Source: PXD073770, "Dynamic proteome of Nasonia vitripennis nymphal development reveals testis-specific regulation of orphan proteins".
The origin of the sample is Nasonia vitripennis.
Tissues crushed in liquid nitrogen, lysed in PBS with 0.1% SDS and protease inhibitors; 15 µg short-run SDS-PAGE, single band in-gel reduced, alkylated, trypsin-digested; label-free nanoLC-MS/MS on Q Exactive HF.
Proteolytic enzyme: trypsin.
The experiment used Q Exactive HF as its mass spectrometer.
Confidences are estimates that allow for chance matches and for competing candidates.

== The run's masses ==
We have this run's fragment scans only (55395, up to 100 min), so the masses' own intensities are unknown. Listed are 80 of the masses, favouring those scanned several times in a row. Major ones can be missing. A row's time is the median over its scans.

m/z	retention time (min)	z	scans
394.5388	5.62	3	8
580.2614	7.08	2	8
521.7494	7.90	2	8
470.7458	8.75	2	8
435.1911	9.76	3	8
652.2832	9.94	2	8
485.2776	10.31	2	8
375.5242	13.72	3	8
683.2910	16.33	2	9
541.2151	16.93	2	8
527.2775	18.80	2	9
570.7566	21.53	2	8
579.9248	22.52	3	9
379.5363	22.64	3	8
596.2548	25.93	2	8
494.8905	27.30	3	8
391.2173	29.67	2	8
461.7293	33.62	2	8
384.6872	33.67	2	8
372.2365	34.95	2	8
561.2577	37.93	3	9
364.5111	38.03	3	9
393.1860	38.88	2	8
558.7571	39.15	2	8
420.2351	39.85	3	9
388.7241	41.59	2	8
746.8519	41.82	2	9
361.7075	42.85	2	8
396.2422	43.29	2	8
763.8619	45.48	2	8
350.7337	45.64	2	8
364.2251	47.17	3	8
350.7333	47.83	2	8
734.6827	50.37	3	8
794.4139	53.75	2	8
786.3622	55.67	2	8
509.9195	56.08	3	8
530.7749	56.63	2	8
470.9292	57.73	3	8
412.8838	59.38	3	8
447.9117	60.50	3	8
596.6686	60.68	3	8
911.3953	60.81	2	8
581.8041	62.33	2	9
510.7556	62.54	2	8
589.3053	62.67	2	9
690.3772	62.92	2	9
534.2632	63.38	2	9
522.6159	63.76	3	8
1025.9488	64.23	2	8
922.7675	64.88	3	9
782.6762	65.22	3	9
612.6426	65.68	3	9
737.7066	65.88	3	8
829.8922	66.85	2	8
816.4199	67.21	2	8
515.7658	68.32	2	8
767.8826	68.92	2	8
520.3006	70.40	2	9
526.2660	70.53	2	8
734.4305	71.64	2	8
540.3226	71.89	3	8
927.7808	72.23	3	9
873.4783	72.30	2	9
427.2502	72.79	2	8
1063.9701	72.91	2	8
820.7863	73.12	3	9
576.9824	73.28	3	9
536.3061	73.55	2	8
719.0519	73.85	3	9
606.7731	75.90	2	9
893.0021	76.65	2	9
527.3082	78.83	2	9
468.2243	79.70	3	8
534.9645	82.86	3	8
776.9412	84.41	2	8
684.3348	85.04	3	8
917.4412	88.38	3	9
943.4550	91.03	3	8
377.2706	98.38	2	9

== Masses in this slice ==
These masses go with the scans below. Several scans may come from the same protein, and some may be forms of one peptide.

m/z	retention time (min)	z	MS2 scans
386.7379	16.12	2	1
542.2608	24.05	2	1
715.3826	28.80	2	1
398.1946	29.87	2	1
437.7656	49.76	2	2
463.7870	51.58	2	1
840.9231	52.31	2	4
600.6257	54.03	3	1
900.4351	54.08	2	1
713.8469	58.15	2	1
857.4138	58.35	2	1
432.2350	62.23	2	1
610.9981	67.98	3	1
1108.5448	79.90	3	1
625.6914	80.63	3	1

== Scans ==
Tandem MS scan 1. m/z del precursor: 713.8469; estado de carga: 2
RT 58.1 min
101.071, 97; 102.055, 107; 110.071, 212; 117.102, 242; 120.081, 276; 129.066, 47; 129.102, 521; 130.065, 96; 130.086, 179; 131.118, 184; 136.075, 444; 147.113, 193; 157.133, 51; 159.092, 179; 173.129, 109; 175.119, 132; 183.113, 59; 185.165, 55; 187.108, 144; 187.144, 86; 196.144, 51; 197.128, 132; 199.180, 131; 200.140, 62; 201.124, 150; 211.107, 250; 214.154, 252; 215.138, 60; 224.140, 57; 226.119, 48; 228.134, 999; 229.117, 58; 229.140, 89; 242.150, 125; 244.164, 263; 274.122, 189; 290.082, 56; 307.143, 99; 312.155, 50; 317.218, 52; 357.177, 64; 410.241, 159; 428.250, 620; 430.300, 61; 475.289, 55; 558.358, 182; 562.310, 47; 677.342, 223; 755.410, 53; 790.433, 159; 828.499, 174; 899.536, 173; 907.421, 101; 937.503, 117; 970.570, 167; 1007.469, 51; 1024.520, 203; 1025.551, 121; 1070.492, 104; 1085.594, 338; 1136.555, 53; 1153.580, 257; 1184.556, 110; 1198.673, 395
Leading candidate: LC(+57.02)ESFISDSGIAK
Conf.: firm
Annotated peaks: {"immonium E": 102.06, "immonium F": 120.08, "y1-H2O": 129.10, "y1-NH3": 130.09, "y1": 147.11, "y2-H2O": 200.14, "y2-NH3": 201.12, "b2": 274.12, "y5": 475.29, "y7": 677.34, "y8": 790.43, "y9": 937.50, "y10": 1024.52, "y11-NH3": 1136.56, "y11": 1153.58}

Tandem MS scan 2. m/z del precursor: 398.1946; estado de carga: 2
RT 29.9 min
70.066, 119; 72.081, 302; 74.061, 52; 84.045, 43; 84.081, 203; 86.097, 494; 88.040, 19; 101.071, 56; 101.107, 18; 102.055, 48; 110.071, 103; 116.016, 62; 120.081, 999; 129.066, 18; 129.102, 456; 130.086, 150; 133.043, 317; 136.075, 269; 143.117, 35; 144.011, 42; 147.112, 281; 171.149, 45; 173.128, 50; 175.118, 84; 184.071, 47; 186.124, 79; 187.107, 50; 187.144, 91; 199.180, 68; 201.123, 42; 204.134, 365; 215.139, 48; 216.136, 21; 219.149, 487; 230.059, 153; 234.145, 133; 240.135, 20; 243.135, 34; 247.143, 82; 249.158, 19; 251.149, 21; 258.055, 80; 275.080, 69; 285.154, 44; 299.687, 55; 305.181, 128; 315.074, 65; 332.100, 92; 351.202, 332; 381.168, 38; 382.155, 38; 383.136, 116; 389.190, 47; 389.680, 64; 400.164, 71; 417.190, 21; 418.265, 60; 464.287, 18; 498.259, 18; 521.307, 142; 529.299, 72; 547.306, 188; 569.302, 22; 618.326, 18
Leading candidate: C(+57.02)NGIFGK
Conf.: firm
Annotated peaks: {"immonium K-NH3": 84.08, "immonium L/I": 86.10, "immonium K": 101.11, "immonium F": 120.08, "y1-H2O": 129.10, "y1-NH3": 130.09, "a1": 133.04, "y1": 147.11, "y2-H2O": 186.12, "y2-NH3": 187.11, "y2": 204.13, "b2-NH3": 258.06, "b2": 275.08, "NGI internal": 285.15, "b3-NH3": 315.07, "b3": 332.10, "y3": 351.20, "precursor-H2O²⁺": 389.19, "precursor-NH3²⁺": 389.68, "y4": 464.29, "y5": 521.31, "y6-NH3": 618.33}

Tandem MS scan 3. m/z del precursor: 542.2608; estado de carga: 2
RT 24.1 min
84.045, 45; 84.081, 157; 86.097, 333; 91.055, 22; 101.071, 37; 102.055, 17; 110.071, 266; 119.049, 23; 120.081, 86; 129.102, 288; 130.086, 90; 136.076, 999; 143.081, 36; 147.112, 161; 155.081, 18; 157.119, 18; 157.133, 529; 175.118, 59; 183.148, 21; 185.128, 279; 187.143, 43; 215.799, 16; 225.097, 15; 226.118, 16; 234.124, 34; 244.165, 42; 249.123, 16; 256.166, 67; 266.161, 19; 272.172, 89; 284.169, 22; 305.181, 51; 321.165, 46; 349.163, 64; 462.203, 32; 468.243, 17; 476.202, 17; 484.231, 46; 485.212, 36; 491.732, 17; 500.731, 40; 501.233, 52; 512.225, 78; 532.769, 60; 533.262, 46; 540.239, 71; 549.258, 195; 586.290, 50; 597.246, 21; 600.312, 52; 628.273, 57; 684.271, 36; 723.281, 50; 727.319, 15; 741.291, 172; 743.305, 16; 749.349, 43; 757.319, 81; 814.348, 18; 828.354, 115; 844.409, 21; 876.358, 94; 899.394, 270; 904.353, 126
Leading candidate: AIAAEC(+57.02)YSAK
Conf.: firm
Annotated peaks: {"immonium E-H2O": 84.05, "immonium K-NH3": 84.08, "immonium L/I": 86.10, "immonium E": 102.06, "y1-H2O": 129.10, "y1-NH3": 130.09, "immonium Y": 136.08, "AA internal": 143.08, "y1": 147.11, "a2": 157.13, "b2": 185.13, "b3": 256.17, "y3": 305.18, "y4": 468.24, "y5": 628.27, "y6": 757.32, "y7": 828.35, "y8": 899.39}

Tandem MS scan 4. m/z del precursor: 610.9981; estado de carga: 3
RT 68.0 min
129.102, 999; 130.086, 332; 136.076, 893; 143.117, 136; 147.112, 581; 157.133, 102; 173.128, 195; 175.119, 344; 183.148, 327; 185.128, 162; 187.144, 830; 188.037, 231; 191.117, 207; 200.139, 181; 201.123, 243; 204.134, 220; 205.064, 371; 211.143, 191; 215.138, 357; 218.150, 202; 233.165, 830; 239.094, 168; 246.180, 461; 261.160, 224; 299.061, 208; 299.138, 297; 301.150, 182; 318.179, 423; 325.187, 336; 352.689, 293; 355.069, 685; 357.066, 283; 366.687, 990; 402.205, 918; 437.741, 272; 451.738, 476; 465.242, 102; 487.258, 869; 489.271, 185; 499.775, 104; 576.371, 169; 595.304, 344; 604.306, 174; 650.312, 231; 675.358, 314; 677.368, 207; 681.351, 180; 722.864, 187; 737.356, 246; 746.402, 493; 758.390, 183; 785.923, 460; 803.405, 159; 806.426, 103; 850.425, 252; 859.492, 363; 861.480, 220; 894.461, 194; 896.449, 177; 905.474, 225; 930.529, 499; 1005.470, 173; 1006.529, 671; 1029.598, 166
Leading candidate: FLPLNIKDEESIADVK
Conf.: fair
Annotated peaks: {"y1-H2O": 129.10, "y1-NH3": 130.09, "y1": 147.11, "a2": 233.17, "y2": 246.18, "b2": 261.16, "y14²⁺": 785.92, "y9": 1005.47}

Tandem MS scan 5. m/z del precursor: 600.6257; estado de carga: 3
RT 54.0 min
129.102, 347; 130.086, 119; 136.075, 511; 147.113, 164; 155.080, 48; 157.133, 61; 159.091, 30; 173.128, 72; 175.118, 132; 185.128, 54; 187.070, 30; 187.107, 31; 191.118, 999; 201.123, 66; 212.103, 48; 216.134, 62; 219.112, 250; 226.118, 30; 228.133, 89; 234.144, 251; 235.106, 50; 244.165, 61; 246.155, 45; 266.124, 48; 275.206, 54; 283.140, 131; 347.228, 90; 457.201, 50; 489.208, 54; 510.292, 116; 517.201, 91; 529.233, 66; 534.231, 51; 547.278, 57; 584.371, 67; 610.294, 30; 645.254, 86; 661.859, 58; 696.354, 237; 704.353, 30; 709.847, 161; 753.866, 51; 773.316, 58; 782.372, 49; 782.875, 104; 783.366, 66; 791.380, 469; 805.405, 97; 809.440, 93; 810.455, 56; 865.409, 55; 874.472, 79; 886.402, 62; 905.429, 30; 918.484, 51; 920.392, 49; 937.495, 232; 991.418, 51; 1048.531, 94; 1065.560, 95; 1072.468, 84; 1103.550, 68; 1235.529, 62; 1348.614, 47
Leading candidate: AFYSEHQGALGEYLSK
Conf.: firm
Annotated peaks: {"y1-H2O": 129.10, "y1-NH3": 130.09, "immonium Y": 136.08, "y1": 147.11, "AL-CO internal": 157.13, "LS-CO internal": 173.13, "AL internal": 185.13, "GE internal": 187.07, "a2": 191.12, "LS internal": 201.12, "y2-H2O": 216.13, "b2": 219.11, "y2": 234.14, "HQ internal": 266.12, "y3": 347.23, "y4": 510.29, "YSEH internal": 517.20, "y6": 696.35, "y13²⁺": 709.85, "y14-H2O²⁺": 782.37, "y14²⁺": 791.38, "y7": 809.44, "b8": 920.39, "y9": 937.50, "b9": 991.42, "y10-NH3": 1048.53, "y10": 1065.56}

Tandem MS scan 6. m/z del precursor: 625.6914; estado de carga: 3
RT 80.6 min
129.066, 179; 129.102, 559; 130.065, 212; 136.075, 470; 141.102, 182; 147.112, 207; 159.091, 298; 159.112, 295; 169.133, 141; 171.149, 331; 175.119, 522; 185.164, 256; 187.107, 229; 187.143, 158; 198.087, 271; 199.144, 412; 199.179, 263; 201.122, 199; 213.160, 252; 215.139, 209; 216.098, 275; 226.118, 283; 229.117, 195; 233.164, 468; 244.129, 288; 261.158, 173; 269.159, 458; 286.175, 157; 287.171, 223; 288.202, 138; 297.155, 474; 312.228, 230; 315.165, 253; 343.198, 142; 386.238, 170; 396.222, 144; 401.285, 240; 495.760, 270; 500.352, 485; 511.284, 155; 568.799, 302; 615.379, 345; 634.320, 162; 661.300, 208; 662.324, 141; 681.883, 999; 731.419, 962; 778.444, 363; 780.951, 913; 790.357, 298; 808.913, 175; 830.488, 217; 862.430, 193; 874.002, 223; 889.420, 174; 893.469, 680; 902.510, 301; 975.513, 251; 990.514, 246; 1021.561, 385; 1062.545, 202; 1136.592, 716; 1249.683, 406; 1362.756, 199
Leading candidate: AGSVVVLLDKDYDVLIR
Conf.: firm
Annotated peaks: {"b2": 129.07, "immonium Y": 136.08, "SV-CO internal": 159.11, "VV-CO internal": 171.15, "y1": 175.12, "VL-CO internal": 185.16, "SV internal": 187.11, "b3-H2O": 198.09, "VV internal": 199.14, "LD-CO internal": 201.12, "VL internal": 213.16, "b3": 216.10, "LD internal": 229.12, "DK internal": 244.13, "SVV internal": 286.18, "a4": 287.17, "y2": 288.20, "b4-H2O": 297.16, "VVL internal": 312.23, "b4": 315.17, "GSVV internal": 343.20, "b5-H2O": 396.22, "y3": 401.29, "y4": 500.35, "y8²⁺": 511.28, "y9²⁺": 568.80, "y5": 615.38, "y11²⁺": 681.88, "y12²⁺": 731.42, "y6": 778.44, "y13²⁺": 780.95, "y14²⁺": 830.49, "y15²⁺": 874.00, "y7": 893.47, "y16²⁺": 902.51, "y8": 1021.56, "y9": 1136.59, "y10": 1249.68, "y11": 1362.76}

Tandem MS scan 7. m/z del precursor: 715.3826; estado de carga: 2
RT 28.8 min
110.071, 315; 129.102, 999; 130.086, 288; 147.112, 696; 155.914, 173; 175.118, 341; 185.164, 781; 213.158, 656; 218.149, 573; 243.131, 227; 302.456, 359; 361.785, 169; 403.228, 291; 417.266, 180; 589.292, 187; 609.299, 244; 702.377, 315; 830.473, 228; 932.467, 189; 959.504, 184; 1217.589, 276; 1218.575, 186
Leading candidate: VLEEEKLADNAAK
Conf.: firm
Annotated peaks: {"y1-H2O": 129.10, "y1-NH3": 130.09, "y1": 147.11, "a2": 185.16, "b2": 213.16, "y2": 218.15, "LE internal": 243.13, "y4": 403.23, "y6": 589.29, "y11²⁺": 609.30, "y7": 702.38, "y8": 830.47, "y9": 959.50, "y11": 1217.59}

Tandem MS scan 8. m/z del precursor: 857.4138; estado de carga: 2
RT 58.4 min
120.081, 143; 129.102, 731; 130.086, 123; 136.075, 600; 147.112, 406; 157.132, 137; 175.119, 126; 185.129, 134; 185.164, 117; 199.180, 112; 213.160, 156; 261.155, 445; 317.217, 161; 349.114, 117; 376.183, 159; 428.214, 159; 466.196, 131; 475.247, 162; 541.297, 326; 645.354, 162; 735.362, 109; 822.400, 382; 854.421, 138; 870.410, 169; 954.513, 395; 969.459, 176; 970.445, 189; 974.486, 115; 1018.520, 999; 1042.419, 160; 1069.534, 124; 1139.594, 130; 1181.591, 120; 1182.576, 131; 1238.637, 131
Leading candidate: ALSGGM(+15.99)YPVSGVLGM(+15.99)DK
Conf.: good
Annotated peaks: {"y1-H2O": 129.10, "y1-NH3": 130.09, "immonium Y": 136.08, "y1": 147.11, "a2": 157.13, "b2": 185.13, "SGGM(+15.99) internal": 349.11, "y4": 466.20, "y7": 735.36, "y8": 822.40, "y10": 1018.52, "y11": 1181.59}

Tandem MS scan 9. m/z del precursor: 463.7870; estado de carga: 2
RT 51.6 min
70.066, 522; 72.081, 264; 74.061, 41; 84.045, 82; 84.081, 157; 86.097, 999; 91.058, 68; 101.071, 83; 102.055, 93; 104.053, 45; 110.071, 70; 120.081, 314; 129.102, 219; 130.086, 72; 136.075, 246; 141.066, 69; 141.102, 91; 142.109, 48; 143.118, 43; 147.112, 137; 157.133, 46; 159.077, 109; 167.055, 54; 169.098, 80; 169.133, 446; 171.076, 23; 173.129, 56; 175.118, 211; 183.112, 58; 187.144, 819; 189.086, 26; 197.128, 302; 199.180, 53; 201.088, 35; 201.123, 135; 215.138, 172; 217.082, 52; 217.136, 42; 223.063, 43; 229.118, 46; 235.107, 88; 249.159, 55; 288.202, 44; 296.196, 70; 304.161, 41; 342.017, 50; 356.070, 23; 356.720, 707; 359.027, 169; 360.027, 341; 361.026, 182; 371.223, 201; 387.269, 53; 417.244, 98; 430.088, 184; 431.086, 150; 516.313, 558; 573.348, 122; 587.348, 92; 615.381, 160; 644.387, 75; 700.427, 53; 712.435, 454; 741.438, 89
Leading candidate: TLPVVLER
Conf.: firm
Annotated peaks: {"immonium P": 70.07, "immonium V": 72.08, "a1": 74.06, "immonium E-H2O": 84.05, "immonium L/I": 86.10, "immonium E": 102.06, "y1": 175.12, "a2": 187.14, "b2-H2O": 197.13, "b2": 215.14, "PVV internal": 296.20, "y2": 304.16, "y6²⁺": 356.72, "y3": 417.24, "y4": 516.31, "y5": 615.38, "y6": 712.44}

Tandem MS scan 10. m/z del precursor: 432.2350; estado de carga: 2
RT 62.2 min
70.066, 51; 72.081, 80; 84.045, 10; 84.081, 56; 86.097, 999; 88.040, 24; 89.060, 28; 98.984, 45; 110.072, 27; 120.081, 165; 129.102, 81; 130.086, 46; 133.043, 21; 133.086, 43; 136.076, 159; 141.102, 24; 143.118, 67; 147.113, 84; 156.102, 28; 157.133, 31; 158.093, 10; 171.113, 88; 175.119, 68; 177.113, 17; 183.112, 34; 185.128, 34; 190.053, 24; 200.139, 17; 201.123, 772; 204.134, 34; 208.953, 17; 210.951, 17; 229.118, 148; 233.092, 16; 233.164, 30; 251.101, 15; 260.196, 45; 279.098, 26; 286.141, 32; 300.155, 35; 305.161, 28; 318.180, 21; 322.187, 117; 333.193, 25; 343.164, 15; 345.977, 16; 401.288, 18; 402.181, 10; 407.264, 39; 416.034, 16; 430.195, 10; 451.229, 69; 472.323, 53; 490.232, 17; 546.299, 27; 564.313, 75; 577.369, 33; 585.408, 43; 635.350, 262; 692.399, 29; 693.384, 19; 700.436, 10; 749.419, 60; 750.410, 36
Leading candidate: DIALEFR
Conf.: firm
Annotated peaks: {"immonium E-H2O": 84.05, "immonium L/I": 86.10, "a1": 88.04, "immonium F": 120.08, "IA-CO internal": 157.13, "y1-NH3": 158.09, "y1": 175.12, "IA internal": 185.13, "a2": 201.12, "b2": 229.12, "b3": 300.16, "y2-NH3": 305.16, "y5²⁺": 318.18, "y2": 322.19, "y3": 451.23, "y4-H2O": 546.30, "y4": 564.31, "y5": 635.35}
Probably mixed in: LGDGLFLK (2+), giving y1 147.11, b2 171.11, y2 260.20, b3 286.14, y3 407.26, y5 577.37, y6 692.40, y7 749.42

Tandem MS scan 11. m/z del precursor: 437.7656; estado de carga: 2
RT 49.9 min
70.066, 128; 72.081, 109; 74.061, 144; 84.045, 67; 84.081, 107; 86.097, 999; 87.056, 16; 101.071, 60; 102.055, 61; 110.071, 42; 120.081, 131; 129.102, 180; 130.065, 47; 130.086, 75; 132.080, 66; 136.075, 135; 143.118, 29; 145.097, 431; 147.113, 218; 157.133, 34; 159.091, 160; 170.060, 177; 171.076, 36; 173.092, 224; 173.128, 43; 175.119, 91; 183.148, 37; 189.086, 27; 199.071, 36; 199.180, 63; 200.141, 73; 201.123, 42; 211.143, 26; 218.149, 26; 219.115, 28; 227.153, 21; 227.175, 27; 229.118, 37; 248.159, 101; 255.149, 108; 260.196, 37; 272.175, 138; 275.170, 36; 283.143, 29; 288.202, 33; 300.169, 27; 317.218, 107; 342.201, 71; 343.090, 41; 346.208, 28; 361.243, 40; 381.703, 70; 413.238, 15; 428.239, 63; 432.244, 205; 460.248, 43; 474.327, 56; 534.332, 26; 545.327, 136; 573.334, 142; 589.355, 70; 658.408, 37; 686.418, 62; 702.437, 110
Leading candidate: TALDIITK
Conf.: firm
Annotated peaks: {"a1": 74.06, "immonium K-NH3": 84.08, "immonium L/I": 86.10, "y1-H2O": 129.10, "y1-NH3": 130.09, "a2": 145.10, "y1": 147.11, "b2": 173.09, "II-CO internal": 199.18, "LD-CO internal": 201.12, "II internal": 227.18, "LD internal": 229.12, "y2": 248.16, "LDI internal": 342.20, "y3": 361.24, "ALDI internal": 413.24, "y4": 474.33, "y5": 589.36, "y6": 702.44}

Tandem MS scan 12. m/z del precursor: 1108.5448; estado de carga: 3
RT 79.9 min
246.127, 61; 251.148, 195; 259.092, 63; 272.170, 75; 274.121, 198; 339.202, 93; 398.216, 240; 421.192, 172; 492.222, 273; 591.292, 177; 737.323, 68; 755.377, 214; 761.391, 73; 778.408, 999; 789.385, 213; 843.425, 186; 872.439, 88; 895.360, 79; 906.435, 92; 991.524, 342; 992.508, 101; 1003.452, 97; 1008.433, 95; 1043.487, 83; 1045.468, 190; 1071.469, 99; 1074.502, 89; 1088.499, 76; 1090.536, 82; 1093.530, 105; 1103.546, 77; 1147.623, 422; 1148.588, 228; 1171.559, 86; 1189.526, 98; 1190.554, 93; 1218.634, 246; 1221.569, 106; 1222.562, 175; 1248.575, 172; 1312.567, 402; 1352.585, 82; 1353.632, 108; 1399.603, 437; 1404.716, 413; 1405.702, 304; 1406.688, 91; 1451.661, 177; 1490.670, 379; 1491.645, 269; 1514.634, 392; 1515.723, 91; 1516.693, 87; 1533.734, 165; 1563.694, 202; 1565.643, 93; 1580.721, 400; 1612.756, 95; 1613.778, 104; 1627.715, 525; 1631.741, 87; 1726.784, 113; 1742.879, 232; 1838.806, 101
Leading candidate: FKENPNIC(+57.02)AFMVEPIQGEAGVNVPSNGYLK with an M+1 precursor
Conf.: fair
Alternatives: FKENPNIC(+57.02)AFMVEPIQ(+0.98)GEAGVNVPSNGYLK - speculative
The extra dalton could be deamidation or an isotope peak.
Annotated peaks for the first candidate: {"PIQ internal": 339.20, "y7-NH3": 761.39, "y7": 778.41, "b7": 843.43, "y9": 991.52, "b8": 1003.45, "b9": 1074.50, "b19²⁺": 1088.50, "y11": 1147.62, "y12": 1218.63, "b10": 1221.57, "b10 isotope": 1222.56, "y14": 1404.72, "b12": 1451.66, "y15-NH3": 1515.72, "b13-NH3": 1563.69, "b13": 1580.72, "y17": 1742.88}

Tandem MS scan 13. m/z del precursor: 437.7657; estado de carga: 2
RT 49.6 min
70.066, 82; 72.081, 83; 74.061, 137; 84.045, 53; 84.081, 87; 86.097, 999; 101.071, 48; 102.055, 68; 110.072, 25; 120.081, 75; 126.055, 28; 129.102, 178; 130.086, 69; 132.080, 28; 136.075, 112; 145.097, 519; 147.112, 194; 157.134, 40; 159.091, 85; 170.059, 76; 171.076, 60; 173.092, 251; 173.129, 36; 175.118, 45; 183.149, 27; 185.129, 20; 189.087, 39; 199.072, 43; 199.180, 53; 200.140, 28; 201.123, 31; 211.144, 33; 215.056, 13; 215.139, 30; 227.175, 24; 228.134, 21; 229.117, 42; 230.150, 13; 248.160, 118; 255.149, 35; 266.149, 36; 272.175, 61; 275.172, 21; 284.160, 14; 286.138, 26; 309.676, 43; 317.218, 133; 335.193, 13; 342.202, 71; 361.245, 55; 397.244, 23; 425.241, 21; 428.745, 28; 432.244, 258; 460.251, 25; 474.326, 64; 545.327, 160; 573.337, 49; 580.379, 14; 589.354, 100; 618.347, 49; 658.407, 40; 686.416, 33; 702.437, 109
Same precursor as scan 11 and at about the same time. The peaks in common include that scan's b2, y1, y2, y3, y4, y5 and y6.
Leading candidate: TALDIITK
Conf.: firm
Annotated peaks: {"a1": 74.06, "immonium K-NH3": 84.08, "immonium L/I": 86.10, "y1-H2O": 129.10, "y1-NH3": 130.09, "a2": 145.10, "y1": 147.11, "AL-CO internal": 157.13, "b2": 173.09, "AL internal": 185.13, "II-CO internal": 199.18, "LD-CO internal": 201.12, "IT internal": 215.14, "II internal": 227.18, "LD internal": 229.12, "y2-H2O": 230.15, "y2": 248.16, "LDI internal": 342.20, "y3": 361.25, "y4": 474.33, "y5": 589.35, "y6": 702.44}

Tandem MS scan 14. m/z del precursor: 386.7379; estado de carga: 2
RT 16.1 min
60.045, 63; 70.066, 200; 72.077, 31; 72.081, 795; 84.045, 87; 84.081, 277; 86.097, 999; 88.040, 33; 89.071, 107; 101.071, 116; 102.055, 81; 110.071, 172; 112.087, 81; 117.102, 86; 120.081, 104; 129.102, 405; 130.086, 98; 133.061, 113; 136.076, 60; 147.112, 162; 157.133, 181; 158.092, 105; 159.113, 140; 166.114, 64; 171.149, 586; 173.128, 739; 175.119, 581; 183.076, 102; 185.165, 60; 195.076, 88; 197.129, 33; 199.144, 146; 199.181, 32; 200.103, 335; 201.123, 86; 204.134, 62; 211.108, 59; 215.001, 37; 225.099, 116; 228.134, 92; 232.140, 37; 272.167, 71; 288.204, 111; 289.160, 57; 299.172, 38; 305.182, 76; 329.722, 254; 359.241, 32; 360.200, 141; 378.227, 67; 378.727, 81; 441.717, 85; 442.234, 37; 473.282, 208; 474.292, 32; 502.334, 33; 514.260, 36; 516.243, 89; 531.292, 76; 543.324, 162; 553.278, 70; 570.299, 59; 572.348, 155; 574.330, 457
Leading candidate: VVSQAIR
Conf.: good
Annotated peaks: {"immonium S": 60.05, "immonium V": 72.08, "immonium Q-NH3": 84.05, "immonium L/I": 86.10, "immonium Q": 101.07, "immonium R-NH3": 112.09, "y1-NH3": 158.09, "a2": 171.15, "y1": 175.12, "b2": 199.14, "y2": 288.20, "y3": 359.24, "precursor-NH3²⁺": 378.23, "y5": 574.33}
Probably mixed in: AQVLAGGR (2+), giving b2 200.10, y2 232.14, y3 289.16, b3 299.17, y4 360.20, y5 473.28, y6 572.35

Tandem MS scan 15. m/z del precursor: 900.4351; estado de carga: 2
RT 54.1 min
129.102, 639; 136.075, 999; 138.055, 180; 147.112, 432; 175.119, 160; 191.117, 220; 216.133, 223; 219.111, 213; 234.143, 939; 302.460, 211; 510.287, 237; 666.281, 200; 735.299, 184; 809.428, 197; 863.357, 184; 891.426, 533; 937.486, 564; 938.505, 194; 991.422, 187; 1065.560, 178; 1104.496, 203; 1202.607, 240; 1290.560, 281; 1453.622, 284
Same neutral mass as scan 5, in a different charge state and at about the same time. Shared peaks include that scan's b2, b9, y1, y2, y4, y7, y9 and y10.
Leading candidate: AFYSEHQGALGEYLSK
Conf.: firm
Annotated peaks: {"y1-H2O": 129.10, "immonium Y": 136.08, "y1": 147.11, "a2": 191.12, "y2-H2O": 216.13, "b2": 219.11, "y2": 234.14, "y4": 510.29, "b6": 735.30, "y7": 809.43, "b7": 863.36, "precursor-H2O²⁺": 891.43, "y9": 937.49, "b9": 991.42, "y10": 1065.56, "b10": 1104.50, "y11": 1202.61, "b12": 1290.56, "b13": 1453.62}

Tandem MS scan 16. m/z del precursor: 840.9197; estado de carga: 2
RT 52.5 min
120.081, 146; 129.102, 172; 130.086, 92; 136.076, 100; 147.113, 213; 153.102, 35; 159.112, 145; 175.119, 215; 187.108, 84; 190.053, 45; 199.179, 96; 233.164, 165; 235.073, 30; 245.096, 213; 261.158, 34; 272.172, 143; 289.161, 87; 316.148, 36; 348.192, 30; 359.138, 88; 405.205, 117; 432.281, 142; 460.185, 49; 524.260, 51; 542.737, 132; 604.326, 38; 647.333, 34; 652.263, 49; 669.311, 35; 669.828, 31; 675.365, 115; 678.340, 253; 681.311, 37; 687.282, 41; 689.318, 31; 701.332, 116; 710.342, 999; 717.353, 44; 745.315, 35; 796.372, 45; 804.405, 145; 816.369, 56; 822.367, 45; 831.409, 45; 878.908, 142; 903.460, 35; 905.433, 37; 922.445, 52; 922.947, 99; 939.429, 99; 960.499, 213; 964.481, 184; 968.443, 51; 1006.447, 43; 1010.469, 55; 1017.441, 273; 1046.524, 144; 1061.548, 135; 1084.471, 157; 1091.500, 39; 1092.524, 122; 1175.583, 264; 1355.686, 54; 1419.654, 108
Leading candidate: FLPM(+15.99)NTGVEAGDTALK with an M+1 precursor
Conf.: firm
Annotated peaks: {"immonium F": 120.08, "y1-H2O": 129.10, "y1-NH3": 130.09, "y1": 147.11, "a2": 233.16, "PM(+15.99) internal": 245.10, "b2": 261.16, "PM(+15.99)N internal": 359.14, "y4": 432.28, "PM(+15.99)NT internal": 460.19, "y6": 604.33, "y7": 675.37, "y14-CH4SO²⁺": 678.34, "y14-H2O²⁺": 701.33, "y14²⁺": 710.34, "y8": 804.41, "precursor-H2O²⁺": 831.41, "y9": 903.46, "y10": 960.50, "y11": 1061.55, "y12": 1175.58, "y14": 1419.65}

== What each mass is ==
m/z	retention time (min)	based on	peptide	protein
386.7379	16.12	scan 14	VVSQAIR	Uncharacterized protein (A0A7M7INM5)
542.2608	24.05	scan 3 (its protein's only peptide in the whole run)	AIAAEC(+57.02)YSAK	LEM domain-containing protein 2 (A0A7M7Q3L1) (rests on one peptide)
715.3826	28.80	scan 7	VLEEEKLADNAAK	Ornithine aminotransferase (A0A7M7G4M8)
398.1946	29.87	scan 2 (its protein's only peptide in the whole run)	C(+57.02)NGIFGK	Uncharacterized protein (A0A7M7QL76) (rests on one peptide)
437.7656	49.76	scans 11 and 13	TALDIITK	Ornithine aminotransferase (A0A7M7G4M8)
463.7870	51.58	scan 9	TLPVVLER	Ornithine aminotransferase (A0A7M7G4M8)
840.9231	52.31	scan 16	FLPM(+15.99)NTGVEAGDTALK with an M+1 precursor	Ornithine aminotransferase (A0A7M7G4M8)
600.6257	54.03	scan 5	AFYSEHQGALGEYLSK	Ornithine aminotransferase (A0A7M7G4M8)
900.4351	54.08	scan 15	AFYSEHQGALGEYLSK	Ornithine aminotransferase (A0A7M7G4M8)
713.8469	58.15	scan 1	LC(+57.02)ESFISDSGIAK	Uncharacterized protein (A0A7M7INM5)
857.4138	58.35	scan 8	ALSGGM(+15.99)YPVSGVLGM(+15.99)DK	Ornithine aminotransferase (A0A7M7G4M8)
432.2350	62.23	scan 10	DIALEFR	Ornithine aminotransferase (A0A7M7G4M8)
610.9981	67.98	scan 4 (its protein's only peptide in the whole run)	FLPLNIKDEESIADVK (uncertain)	GPN-loop GTPase 3 (A0A7M7Q0T0), if the peptide is right (rests on one peptide)
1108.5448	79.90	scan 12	FKENPNIC(+57.02)AFMVEPIQGEAGVNVPSNGYLK with an M+1 precursor (uncertain)	Ornithine aminotransferase (A0A7M7G4M8)
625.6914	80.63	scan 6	AGSVVVLLDKDYDVLIR	Uncharacterized protein (A0A7M7INM5)

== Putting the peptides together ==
- Scans 1, 6 and 14: 3 peptides of Uncharacterized protein (100122875, A0A7M7INM5). These scans cover residues 94-106, 262-278 and 401-407 of its 488 residues.
- Scans 5, 7, 8, 9, 10, 11, 12, 13, 15 and 16: 8 peptides of Ornithine aminotransferase (A0A7M7G4M8). These scans cover residues 82-89, 139-154, 161-176, 244-273, 319-335, 365-377, 392-398 and 452-459 of its 467 residues.